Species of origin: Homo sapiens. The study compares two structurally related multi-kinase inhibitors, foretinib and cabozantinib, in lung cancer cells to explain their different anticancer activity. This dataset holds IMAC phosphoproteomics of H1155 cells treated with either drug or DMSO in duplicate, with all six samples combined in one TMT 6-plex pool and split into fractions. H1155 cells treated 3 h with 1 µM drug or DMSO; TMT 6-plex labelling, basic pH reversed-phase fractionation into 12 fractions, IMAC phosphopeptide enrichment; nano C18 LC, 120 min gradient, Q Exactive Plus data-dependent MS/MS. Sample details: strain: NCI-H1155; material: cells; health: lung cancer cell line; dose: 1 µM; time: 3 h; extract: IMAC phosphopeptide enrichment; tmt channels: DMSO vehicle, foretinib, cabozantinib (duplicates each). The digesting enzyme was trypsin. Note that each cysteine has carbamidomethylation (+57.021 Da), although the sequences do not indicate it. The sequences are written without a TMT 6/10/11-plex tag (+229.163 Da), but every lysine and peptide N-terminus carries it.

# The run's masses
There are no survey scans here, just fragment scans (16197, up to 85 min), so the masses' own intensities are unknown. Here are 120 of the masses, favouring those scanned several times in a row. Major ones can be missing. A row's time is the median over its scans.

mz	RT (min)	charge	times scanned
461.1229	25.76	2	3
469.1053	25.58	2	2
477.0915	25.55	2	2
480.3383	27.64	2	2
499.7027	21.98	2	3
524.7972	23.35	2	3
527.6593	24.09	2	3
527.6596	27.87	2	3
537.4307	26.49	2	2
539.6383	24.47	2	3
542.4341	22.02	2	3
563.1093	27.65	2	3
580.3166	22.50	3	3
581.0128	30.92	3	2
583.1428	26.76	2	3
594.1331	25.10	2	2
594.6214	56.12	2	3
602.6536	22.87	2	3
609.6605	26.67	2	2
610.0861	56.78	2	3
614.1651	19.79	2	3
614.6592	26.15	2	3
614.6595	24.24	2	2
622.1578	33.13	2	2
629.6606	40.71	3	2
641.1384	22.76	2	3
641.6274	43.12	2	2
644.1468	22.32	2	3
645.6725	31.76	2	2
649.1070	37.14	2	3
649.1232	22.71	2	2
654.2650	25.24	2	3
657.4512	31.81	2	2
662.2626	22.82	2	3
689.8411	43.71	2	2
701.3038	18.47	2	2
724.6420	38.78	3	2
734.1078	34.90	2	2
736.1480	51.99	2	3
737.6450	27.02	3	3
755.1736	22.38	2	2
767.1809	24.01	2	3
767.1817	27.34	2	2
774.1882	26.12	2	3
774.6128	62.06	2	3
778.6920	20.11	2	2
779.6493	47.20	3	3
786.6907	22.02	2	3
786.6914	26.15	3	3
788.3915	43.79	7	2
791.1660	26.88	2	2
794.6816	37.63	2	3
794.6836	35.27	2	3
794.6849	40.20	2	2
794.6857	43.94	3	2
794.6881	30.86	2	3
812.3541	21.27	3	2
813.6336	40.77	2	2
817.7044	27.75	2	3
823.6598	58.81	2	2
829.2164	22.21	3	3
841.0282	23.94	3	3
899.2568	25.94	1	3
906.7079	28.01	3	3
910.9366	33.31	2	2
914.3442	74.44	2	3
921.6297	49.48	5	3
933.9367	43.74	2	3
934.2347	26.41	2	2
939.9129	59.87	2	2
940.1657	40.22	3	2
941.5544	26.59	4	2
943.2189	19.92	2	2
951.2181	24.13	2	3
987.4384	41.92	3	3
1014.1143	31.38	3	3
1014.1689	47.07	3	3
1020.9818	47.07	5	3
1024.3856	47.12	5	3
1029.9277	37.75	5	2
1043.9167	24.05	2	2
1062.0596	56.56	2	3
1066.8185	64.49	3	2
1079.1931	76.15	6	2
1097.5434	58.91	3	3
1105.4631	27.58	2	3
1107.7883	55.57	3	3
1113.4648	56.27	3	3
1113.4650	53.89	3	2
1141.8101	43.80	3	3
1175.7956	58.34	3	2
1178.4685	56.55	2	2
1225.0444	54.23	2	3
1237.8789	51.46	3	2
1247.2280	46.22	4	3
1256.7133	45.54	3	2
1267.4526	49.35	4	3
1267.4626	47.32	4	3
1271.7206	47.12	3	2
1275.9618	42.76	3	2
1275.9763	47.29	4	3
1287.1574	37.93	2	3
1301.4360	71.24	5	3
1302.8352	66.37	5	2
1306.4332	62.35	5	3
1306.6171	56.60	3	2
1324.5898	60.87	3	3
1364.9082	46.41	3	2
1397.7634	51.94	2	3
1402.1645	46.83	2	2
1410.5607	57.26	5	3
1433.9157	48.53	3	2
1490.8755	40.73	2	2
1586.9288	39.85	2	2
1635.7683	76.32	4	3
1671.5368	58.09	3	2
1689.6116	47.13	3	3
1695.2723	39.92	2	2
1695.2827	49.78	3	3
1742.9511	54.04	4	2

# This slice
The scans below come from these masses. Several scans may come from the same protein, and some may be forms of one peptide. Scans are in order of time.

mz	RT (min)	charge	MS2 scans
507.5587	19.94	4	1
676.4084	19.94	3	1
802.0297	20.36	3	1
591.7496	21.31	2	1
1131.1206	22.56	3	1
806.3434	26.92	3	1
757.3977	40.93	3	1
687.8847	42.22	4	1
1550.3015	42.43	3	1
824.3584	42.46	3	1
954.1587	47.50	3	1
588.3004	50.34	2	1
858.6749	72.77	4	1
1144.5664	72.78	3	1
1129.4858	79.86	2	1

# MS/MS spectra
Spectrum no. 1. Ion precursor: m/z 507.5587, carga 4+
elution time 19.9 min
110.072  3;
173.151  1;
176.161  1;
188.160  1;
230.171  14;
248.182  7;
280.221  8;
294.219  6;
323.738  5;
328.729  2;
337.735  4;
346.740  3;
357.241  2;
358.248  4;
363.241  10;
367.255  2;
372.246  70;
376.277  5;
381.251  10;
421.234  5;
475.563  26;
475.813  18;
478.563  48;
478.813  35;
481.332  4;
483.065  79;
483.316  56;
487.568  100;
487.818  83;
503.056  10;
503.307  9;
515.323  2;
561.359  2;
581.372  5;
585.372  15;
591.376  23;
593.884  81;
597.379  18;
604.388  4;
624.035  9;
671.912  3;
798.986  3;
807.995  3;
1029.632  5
Top candidate: KSS[Phospho]PQKEVK (probable, 95%) / KS[Phospho]SPQKEVK (outside chance, 5%)
Source protein: Ubiquitin carboxyl-terminal hydrolase 14 (USP14, P54578)
Peak annotations for the first candidate: 593.884 y6++; 483.065 precursor-H3PO4++++; 372.246 b3-H3PO4++; 483.316 precursor-H3PO4++++ isotope; 585.372 y6-NH3++; 230.171 cleaved tag; 503.056 precursor-H2O++++; 503.307 precursor-NH3++++; 294.219 b1++; 376.277 y1; 421.234 b3++; 337.735 b2++; 481.332 y4++; 604.388 y3; 671.912 y8-H3PO4++; 328.729 b2-H2O++

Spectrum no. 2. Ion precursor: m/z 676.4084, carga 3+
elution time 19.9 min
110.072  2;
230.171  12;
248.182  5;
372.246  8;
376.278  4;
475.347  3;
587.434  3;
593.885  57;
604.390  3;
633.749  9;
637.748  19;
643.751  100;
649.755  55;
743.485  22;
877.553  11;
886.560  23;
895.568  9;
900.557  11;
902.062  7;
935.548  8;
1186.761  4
Same neutral mass as scan 1, in a different charge state and at about the same time. Shared peaks include that scan's y1, y3 and y6++.
Top candidate: KSS[Phospho]PQKEVK (probable, 95%)
Source protein: Ubiquitin carboxyl-terminal hydrolase 14 (USP14, P54578)
Peak annotations: 643.751 precursor-H3PO4+++; 593.885 y6++; 743.485 b3-H3PO4; 230.171 cleaved tag; 372.246 b3-H3PO4++; 376.278 y1; 1186.761 y6; 475.347 y2; 587.434 b1; 604.390 y3

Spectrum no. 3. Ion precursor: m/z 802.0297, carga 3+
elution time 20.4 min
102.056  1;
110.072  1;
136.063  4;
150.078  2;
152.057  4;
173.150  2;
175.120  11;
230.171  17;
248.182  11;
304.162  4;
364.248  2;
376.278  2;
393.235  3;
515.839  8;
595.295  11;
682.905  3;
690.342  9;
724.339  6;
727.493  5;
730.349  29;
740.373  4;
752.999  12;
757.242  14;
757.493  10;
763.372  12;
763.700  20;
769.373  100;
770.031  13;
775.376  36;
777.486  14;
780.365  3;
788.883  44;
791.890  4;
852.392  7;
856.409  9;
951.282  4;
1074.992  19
Top candidate: YSDEQLNSGRQS[Phospho]PSQNER (probable, 90%)
Source protein: Adenomatous polyposis coli protein (APC, P25054)
Peak annotations: 769.373 precursor-H3PO4+++; 788.883 b12-H3PO4++; 730.349 y6; 230.171 cleaved tag; 595.295 b3; 175.120 y1; 856.409 y15-H3PO4++; 690.342 b10++; 852.392 b5; 724.339 b4; 791.890 y14-H3PO4++; 304.162 y2; 393.235 b1; 102.056 imm(E)

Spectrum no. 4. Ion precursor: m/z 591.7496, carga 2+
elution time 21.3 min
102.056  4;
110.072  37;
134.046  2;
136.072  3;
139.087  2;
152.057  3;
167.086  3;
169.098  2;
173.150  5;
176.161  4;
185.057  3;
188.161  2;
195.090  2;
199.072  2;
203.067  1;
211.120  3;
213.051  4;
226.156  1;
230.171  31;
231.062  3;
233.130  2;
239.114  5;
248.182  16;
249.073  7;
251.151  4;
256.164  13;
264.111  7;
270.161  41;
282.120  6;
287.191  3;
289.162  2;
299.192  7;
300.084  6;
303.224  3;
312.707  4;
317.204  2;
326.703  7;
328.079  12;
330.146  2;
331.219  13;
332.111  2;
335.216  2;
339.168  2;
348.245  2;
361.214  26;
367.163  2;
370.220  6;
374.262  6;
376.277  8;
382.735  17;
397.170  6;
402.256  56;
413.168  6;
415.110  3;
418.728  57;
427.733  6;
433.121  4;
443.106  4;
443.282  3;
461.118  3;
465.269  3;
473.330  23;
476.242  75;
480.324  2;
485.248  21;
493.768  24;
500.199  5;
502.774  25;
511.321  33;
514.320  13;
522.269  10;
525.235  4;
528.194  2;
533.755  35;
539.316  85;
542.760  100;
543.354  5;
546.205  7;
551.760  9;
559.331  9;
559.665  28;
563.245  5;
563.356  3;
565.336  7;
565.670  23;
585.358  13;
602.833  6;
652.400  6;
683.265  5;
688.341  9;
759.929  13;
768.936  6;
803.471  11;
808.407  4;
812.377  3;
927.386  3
Top candidate: TAHLS[Phospho]DDD (secure, 99%)
Source protein: Transmembrane protein 44 (TMEM44, Q2T9K0)
Peak annotations: 542.760 precursor-H3PO4++; 539.316 b3; 476.242 b7-H3PO4++; 418.728 b6-H3PO4++; 402.256 b2; 110.072 imm(H); 511.321 a3; 230.171 cleaved tag; 361.214 b5-H3PO4++; 331.219 b1; 546.205 y5-H3PO4; 249.073 y2; 326.703 b4++; 374.262 a2; 652.400 b4; 683.265 y6-H3PO4; 433.121 y4-H3PO4; 251.151 int. HL; 525.235 b7++; 231.062 y2-H2O; 303.224 a1; 134.046 y1

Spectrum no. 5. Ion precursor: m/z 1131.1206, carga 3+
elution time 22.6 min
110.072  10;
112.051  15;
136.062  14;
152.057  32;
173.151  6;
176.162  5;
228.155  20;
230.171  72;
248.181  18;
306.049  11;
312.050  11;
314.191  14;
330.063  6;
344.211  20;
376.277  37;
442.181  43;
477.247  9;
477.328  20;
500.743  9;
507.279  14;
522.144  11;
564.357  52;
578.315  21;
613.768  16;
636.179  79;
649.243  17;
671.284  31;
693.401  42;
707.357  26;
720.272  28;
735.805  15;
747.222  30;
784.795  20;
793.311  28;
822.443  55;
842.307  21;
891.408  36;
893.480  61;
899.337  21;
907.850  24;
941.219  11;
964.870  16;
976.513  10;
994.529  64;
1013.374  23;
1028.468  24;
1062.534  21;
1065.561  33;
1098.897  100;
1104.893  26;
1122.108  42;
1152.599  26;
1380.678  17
Top candidate: NYAES[Phospho]DHS[Phospho]EDEDNDNNSATAEESTK at M+1 (probable, 90%)
Source protein: Arginine-glutamic acid dipeptide repeats protein (RERE, Q9P2R6)
Peak annotations: 230.171 cleaved tag; 994.529 y7; 893.480 y6; 822.443 y5; 564.357 y3; 693.401 y4; 376.277 y1; 891.408 b6-H3PO4; 1065.561 y8; 720.272 b10-H3PO4++; 707.357 b4; 1152.599 y9; 1028.468 b7-H3PO4; 578.315 b3; 842.307 b12-H3PO4++; 477.328 y2; 344.211 b1; 784.795 b11-H3PO4++; 1380.678 y11; 507.279 b2; 110.072 imm(H); 976.513 y7-H2O

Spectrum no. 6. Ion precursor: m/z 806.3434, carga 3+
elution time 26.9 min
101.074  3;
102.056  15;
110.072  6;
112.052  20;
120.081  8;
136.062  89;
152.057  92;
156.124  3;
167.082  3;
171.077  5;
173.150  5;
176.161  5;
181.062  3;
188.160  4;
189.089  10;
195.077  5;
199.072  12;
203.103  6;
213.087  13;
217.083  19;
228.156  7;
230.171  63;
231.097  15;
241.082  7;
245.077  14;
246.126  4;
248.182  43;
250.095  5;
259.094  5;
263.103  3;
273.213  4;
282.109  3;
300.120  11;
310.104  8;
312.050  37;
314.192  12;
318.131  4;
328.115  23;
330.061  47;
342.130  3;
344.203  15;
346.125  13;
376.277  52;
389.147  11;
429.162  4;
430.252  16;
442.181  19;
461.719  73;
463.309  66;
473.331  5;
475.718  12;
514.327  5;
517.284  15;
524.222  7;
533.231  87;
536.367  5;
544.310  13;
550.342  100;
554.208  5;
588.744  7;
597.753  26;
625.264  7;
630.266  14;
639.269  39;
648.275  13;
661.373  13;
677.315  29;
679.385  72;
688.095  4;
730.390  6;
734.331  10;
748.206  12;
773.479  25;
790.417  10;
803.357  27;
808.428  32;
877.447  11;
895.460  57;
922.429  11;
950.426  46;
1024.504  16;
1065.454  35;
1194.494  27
Top candidate: AESCGS[Phospho]FDETESEESSK (secure, 99%)
Source protein: Sorting nexin-24 (SNX24, Q9Y343)
Peak annotations: 550.342 y3; 679.385 y4; 463.309 y2; 230.171 cleaved tag; 895.460 y6; 376.277 y1; 950.426 b7-H3PO4; 1065.454 b8-H3PO4; 808.428 y5; 677.315 b4; 803.357 b6-H3PO4; 1194.494 b9-H3PO4; 328.115 int. DET-H2O; 1024.504 y7; 430.252 b2; 102.056 imm(E); 517.284 b3; 346.125 int. DET; 661.373 y4-H2O; 300.120 int. TES-H2O; 877.447 y6-H2O; 734.331 b5; 790.417 y5-H2O; 120.081 imm(F); 318.131 int. TES; 273.213 a1

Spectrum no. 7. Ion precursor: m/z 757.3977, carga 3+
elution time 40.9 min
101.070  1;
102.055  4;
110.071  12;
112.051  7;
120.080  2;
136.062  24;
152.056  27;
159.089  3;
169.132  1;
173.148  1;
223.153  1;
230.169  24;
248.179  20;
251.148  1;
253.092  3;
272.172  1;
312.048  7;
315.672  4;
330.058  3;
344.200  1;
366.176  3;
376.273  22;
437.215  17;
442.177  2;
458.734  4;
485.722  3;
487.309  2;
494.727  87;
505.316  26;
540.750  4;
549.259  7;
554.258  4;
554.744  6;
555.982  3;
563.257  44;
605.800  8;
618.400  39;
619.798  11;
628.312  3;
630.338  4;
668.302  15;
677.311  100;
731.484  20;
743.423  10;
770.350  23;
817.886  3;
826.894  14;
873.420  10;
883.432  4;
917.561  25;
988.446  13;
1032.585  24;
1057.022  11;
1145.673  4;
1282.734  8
Top candidate: ERDQDDHIDWLLEK (secure, 99%)
Source protein: Vacuolar protein sorting-associated protein 41 homolog (VPS41, P49754)
Peak annotations: 677.311 b9++; 494.727 b6++; 563.257 b7++; 618.400 y3; 505.316 y2; 917.561 y5; 1032.585 y6; 230.169 cleaved tag; 770.350 b10++; 376.273 y1; 731.484 y4; 437.215 b5++; 668.302 b9-H2O++; 826.894 b11++; 988.446 b6; 110.071 imm(H); 619.798 b8++; 873.420 b5; 1282.734 y8; 554.744 b7-NH3++; 630.338 b3; 315.672 b3++; 1145.673 y7; 883.432 b12++; 102.055 imm(E); 159.089 imm(W); 817.886 b11-H2O++; 485.722 b6-H2O++; 366.176 int. DHI; 253.092 int. DH; 223.153 int. HI-CO; 101.070 imm(Q); 251.148 int. HI

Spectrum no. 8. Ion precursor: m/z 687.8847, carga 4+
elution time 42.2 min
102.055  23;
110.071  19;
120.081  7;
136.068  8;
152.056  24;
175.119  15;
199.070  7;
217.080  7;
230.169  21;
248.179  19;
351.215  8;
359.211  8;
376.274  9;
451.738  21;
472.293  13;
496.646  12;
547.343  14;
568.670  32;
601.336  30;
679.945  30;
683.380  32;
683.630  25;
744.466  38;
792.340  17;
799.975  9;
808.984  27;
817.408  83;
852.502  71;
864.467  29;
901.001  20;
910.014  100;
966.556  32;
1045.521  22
Top candidate: EIESEIDSEEELINKKR (secure, 99%)
Source protein: DNA replication licensing factor MCM6 (MCM6, Q14566)
Peak annotations: 910.014 y11++; 817.408 b5; 852.502 y10++; 744.466 y8++; 683.380 precursor-H2O++++; 568.670 y10+++; 966.556 y12++; 601.336 b3; 679.945 y7++; 808.984 y9++; 683.630 precursor-NH3++++; 102.055 imm(E); 1045.521 b7; 230.169 cleaved tag; 901.001 y11-H2O++; 175.119 y1; 472.293 b2; 496.646 y8+++; 799.975 y9-H2O++; 359.211 b1; 199.070 int. ES-H2O; 217.080 int. ES

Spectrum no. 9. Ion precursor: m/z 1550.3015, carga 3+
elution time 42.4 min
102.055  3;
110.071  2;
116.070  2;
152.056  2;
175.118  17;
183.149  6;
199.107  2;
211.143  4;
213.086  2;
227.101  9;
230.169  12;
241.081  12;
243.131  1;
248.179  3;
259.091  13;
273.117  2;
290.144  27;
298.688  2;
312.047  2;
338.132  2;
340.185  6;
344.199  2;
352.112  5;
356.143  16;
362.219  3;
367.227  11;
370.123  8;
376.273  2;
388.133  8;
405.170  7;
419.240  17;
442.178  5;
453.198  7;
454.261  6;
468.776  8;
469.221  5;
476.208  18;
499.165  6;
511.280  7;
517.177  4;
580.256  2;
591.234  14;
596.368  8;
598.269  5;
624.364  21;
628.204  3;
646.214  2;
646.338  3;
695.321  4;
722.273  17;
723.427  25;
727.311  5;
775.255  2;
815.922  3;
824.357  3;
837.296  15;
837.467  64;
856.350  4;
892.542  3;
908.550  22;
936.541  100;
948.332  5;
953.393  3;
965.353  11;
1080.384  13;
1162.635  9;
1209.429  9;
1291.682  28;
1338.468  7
Top candidate: HSGLVNVPEEPIEEEEEEEEEEEEEEEEDQDMDADDR at M+3 (secure, 99%)
Source protein: Nuclear cap-binding protein subunit 3 (NCBP3, Q53F19)
Peak annotations: 936.541 b7; 837.467 b6; 1291.682 b10; 290.144 y2; 723.427 b5; 908.550 a7; 624.364 b4; 476.208 y4; 175.118 y1; 419.240 b6++; 722.273 y6; 356.143 int. PEE; 837.296 y7; 591.234 y5; 259.091 int. EE; 1080.384 y9; 241.081 int. EE-H2O; 230.169 cleaved tag; 965.353 y8; 367.227 b1; 1162.635 b9; 1209.429 y10; 227.101 int. PE; 468.776 b7++; 370.123 int. EEE-H2O; 596.368 a4; 388.133 int. EEE; 511.280 b3; 405.170 y3; 1338.468 y11; 453.198 int. PEEP; 340.185 int. EPI; 183.149 int. PI-CO; 454.261 b2; 948.332 y8-NH3; 598.269 int. PIEEE; 727.311 int. PIEEEE; 517.177 int. EEEE; 695.321 int. PEEPIE; 211.143 int. PI; 362.219 b5++; 102.055 imm(E); 646.338 b10++; 199.107 int. PE-CO; 338.132 int. PEE-H2O; 273.117 y2-NH3; 110.071 imm(H); 243.131 int. IE

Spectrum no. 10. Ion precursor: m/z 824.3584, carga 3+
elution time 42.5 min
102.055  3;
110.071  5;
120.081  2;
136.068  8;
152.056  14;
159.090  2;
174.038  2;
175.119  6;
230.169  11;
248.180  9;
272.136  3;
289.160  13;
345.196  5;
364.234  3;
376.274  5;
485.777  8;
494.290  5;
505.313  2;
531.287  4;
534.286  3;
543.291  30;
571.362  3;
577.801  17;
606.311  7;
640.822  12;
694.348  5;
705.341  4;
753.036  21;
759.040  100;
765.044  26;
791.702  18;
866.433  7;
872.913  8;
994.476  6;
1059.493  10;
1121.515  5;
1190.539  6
Top candidate: DILRNEDS[Phospho]GS[Phospho]ETAYLENR (probable, 95%)
Source protein: Coiled-coil domain-containing protein 14 (CCDC14, Q49A88)
Peak annotations: 543.291 b7++; 791.702 precursor-H3PO4+++; 577.801 b8-H3PO4++; 289.160 y2; 230.169 cleaved tag; 485.777 b6++; 606.311 b9-H3PO4++; 866.433 y7; 175.119 y1; 694.348 y5; 1121.515 y10-H3PO4; 345.196 b1; 531.287 y4; 364.234 b4++; 272.136 y2-NH3; 534.286 b7-H2O++; 571.362 b3; 102.055 imm(E)

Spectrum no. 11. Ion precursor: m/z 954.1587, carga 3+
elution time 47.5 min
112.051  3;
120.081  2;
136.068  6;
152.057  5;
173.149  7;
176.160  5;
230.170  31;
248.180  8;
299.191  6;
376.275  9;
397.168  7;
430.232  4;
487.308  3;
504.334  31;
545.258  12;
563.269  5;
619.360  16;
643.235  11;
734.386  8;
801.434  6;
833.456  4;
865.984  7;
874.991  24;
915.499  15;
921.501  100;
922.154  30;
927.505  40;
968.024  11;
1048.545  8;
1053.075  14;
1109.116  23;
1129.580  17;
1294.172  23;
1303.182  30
Top candidate: S[Phospho]MDLGIADETKLNTVDDQK (secure, 99%)
Source protein: Partitioning defective 3 homolog (PARD3, Q8TEW0)
Peak annotations: 921.501 precursor-H3PO4+++; 230.170 cleaved tag; 504.334 y2; 874.991 y11++; 619.360 y3; 1053.075 y15++; 545.258 b3-H3PO4; 643.235 b3; 968.024 y13++; 376.275 y1; 734.386 y4; 1048.545 y7; 865.984 y11-H2O++; 397.168 b1; 801.434 b11-H3PO4++; 833.456 y5; 430.232 b2-H3PO4; 487.308 y2-NH3

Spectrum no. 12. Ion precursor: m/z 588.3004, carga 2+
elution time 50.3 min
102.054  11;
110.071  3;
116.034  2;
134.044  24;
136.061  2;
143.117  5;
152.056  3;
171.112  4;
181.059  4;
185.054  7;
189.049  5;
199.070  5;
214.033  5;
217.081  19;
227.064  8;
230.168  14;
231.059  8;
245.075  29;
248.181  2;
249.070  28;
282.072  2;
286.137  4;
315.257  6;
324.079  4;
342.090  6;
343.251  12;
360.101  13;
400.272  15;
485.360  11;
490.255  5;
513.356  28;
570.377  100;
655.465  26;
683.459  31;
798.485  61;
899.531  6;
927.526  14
Top candidate: LGLGIDEDD (secure, 99%)
Source protein: Heat shock protein HSP 90-alpha (HSP90AA1, P07900)
Peak annotations: 570.377 b4; 798.485 b6; 683.459 b5; 245.075 int. DE; 513.356 b3; 249.070 y2; 655.465 a5; 134.044 y1; 217.081 int. DE-CO; 400.272 b2; 230.168 cleaved tag; 927.526 b7; 360.101 y3-H2O; 343.251 b1; 485.360 a3; 102.054 imm(E); 227.064 int. DE-H2O; 231.059 y2-H2O; 899.531 a7; 315.257 a1; 143.117 int. GL-CO; 286.137 int. GID; 171.112 int. GL; 116.034 y1-H2O

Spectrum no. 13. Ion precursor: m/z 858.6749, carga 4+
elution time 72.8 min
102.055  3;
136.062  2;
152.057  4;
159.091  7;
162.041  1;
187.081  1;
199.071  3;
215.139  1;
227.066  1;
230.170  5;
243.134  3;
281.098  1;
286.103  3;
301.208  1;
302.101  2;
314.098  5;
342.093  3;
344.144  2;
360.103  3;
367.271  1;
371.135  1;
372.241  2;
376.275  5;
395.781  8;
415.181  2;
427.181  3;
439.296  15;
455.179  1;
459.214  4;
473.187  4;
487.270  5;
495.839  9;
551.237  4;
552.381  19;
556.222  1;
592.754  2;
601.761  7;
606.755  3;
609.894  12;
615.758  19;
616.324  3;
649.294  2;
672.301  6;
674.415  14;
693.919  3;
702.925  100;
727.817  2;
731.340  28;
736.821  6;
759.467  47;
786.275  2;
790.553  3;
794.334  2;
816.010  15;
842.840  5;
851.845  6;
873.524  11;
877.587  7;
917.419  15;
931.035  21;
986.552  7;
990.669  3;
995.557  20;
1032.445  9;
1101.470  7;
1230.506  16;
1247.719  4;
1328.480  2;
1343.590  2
Top candidate: AADEDWDS[Phospho]ELEDDLLGEDLLSGKK at M+1 (secure, 99%)
Source protein: RNA-binding protein 33 (RBM33, Q96EV2)
Peak annotations: 702.925 y9++; 759.467 y10++; 731.340 b5; 931.035 y13++; 995.557 y14++; 552.381 y6++; 1230.506 b9-H3PO4; 917.419 b6; 439.296 y4++; 816.010 y11++; 674.415 y8++; 609.894 y7++; 873.524 y12++; 1032.445 b7; 495.839 y5++; 395.781 y3++; 159.091 imm(W); 1101.470 b8-H3PO4; 986.552 y14-H2O++; 877.587 y4; 487.270 b3; 376.275 y1; 230.170 cleaved tag; 473.187 int. LEDD; 360.103 int. DED; 243.134 int. EL; 342.093 int. DED-H2O; 102.055 imm(E); 790.553 y3; 693.919 y9-H2O++; 990.669 y5; 1343.590 b10-H3PO4; 1328.480 b9; 372.241 b2; 415.181 int. LGED; 344.144 int. DDL; 301.208 b1; 367.271 y2++; 215.139 int. EL-CO

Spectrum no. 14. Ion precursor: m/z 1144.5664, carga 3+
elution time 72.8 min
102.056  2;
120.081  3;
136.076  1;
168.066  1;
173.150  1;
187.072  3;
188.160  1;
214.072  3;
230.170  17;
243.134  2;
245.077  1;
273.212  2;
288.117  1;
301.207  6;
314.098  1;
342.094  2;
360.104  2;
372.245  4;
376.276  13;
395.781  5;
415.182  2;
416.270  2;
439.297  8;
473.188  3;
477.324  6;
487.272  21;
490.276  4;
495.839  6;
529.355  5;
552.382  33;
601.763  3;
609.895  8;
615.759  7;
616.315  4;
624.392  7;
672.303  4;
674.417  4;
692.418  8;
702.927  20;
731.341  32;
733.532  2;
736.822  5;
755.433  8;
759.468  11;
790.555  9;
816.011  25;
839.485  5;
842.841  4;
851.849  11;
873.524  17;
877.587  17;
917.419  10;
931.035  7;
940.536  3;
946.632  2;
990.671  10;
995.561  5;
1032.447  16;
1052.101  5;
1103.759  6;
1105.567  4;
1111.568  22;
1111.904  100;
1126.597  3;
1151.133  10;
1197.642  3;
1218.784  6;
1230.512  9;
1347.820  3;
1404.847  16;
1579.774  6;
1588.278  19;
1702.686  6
Top candidate: AADEDWDS[Phospho]ELEDDLLGEDLLSGKK at M+1 (secure, 99%)
Source protein: RNA-binding protein 33 (RBM33, Q96EV2)
Peak annotations: 1111.904 precursor-H3PO4+++ isotope; 552.382 y6++; 731.341 b5; 816.011 y11++; 1111.568 precursor-H3PO4+++; 487.272 b3; 702.927 y9++; 877.587 y4; 873.524 y12++; 230.170 cleaved tag; 1404.847 y9; 1032.447 b7; 376.276 y1; 759.468 y10++; 917.419 b6; 1151.133 y17-H3PO4++; 990.671 y5; 1230.512 b9-H3PO4; 790.555 y3; 609.895 y7++; 439.297 y4++; 931.035 y13++; 1218.784 y7; 1702.686 b13-H3PO4; 301.207 b1; 495.839 y5++; 1103.759 y6; 1052.101 y15++; 995.561 y14++; 395.781 y3++; 616.315 b4; 372.245 b2; 674.417 y8++; 473.188 int. LEDD; 187.072 int. AD; 1347.820 y8; 360.104 int. DED; 273.212 a1; 733.532 y2; 102.056 imm(E); 342.094 int. DED-H2O; 415.182 int. LGED; 243.134 int. EL; 245.077 int. DE

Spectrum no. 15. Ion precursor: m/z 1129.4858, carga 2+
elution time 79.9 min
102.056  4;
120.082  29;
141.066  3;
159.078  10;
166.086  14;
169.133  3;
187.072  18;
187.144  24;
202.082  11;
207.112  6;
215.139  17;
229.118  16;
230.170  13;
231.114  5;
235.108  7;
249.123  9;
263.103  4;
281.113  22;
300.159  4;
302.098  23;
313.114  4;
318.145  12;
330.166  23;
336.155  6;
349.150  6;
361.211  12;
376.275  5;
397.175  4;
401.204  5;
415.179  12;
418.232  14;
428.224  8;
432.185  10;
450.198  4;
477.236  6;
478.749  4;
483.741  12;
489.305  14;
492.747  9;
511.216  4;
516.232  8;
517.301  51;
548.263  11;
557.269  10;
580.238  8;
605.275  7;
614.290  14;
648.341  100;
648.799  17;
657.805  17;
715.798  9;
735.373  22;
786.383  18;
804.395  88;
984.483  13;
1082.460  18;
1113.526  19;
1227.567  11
Top candidate: MGVMSS[Phospho]PTENSFTLDADF (probable, 85%)
Source protein: Ribonucleoside-diphosphate reductase subunit M2 (RRM2, P31350)
Peak annotations: 648.341 b4; 804.395 b6-H3PO4; 517.301 b3; 120.082 imm(F); 187.144 int. TL-CO; 330.166 int. TLD; 302.098 int. DAD; 735.373 b5; 281.113 y2; 187.072 int. DA; 1082.460 b8-H2O; 215.139 int. TL; 229.118 int. LD; 489.305 a3; 418.232 b2; 166.086 y1; 230.170 cleaved tag; 318.145 int. SFT-H2O; 415.179 int. LDAD; 361.211 b1; 202.082 int. NS; 159.078 int. DA-CO; 249.123 int. FT; 235.108 int. SF; 336.155 int. SFT; 477.236 int. FTLD; 349.150 int. NSF; 207.112 int. SF-CO; 231.114 int. FT-H2O; 401.204 int. TLDA; 263.103 y2-H2O; 450.198 int. NSFT; 102.056 imm(E)

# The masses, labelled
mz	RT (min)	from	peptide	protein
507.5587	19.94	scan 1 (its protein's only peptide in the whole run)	KSS[Phospho]PQKEVK (site uncertain)	USP14 (rests on one peptide)
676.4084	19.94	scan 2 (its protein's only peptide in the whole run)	KSS[Phospho]PQKEVK	USP14 (rests on one peptide)
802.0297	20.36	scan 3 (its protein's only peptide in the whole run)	YSDEQLNSGRQS[Phospho]PSQNER	APC (rests on one peptide)
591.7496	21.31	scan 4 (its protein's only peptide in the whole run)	TAHLS[Phospho]DDD	TMEM44 (rests on one peptide)
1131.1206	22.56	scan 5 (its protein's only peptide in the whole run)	NYAES[Phospho]DHS[Phospho]EDEDNDNNSATAEESTK at M+1	RERE (rests on one peptide)
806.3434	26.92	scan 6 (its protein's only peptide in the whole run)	AESCGS[Phospho]FDETESEESSK	SNX24 (rests on one peptide)
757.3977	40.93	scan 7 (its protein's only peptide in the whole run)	ERDQDDHIDWLLEK	VPS41 (rests on one peptide)
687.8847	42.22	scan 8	EIESEIDSEEELINKKR	MCM6
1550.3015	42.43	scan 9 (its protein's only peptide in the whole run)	HSGLVNVPEEPIEEEEEEEEEEEEEEEEDQDMDADDR at M+3	NCBP3 (rests on one peptide)
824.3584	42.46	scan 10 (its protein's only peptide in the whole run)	DILRNEDS[Phospho]GS[Phospho]ETAYLENR	CCDC14 (rests on one peptide)
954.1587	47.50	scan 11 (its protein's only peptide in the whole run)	S[Phospho]MDLGIADETKLNTVDDQK	PARD3 (rests on one peptide)
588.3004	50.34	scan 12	LGLGIDEDD	HSP90AA1
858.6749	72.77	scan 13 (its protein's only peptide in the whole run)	AADEDWDS[Phospho]ELEDDLLGEDLLSGKK at M+1	RBM33 (rests on one peptide)
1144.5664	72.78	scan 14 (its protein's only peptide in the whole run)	AADEDWDS[Phospho]ELEDDLLGEDLLSGKK at M+1	RBM33 (rests on one peptide)
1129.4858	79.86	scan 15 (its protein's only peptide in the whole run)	MGVMSS[Phospho]PTENSFTLDADF	RRM2 (rests on one peptide)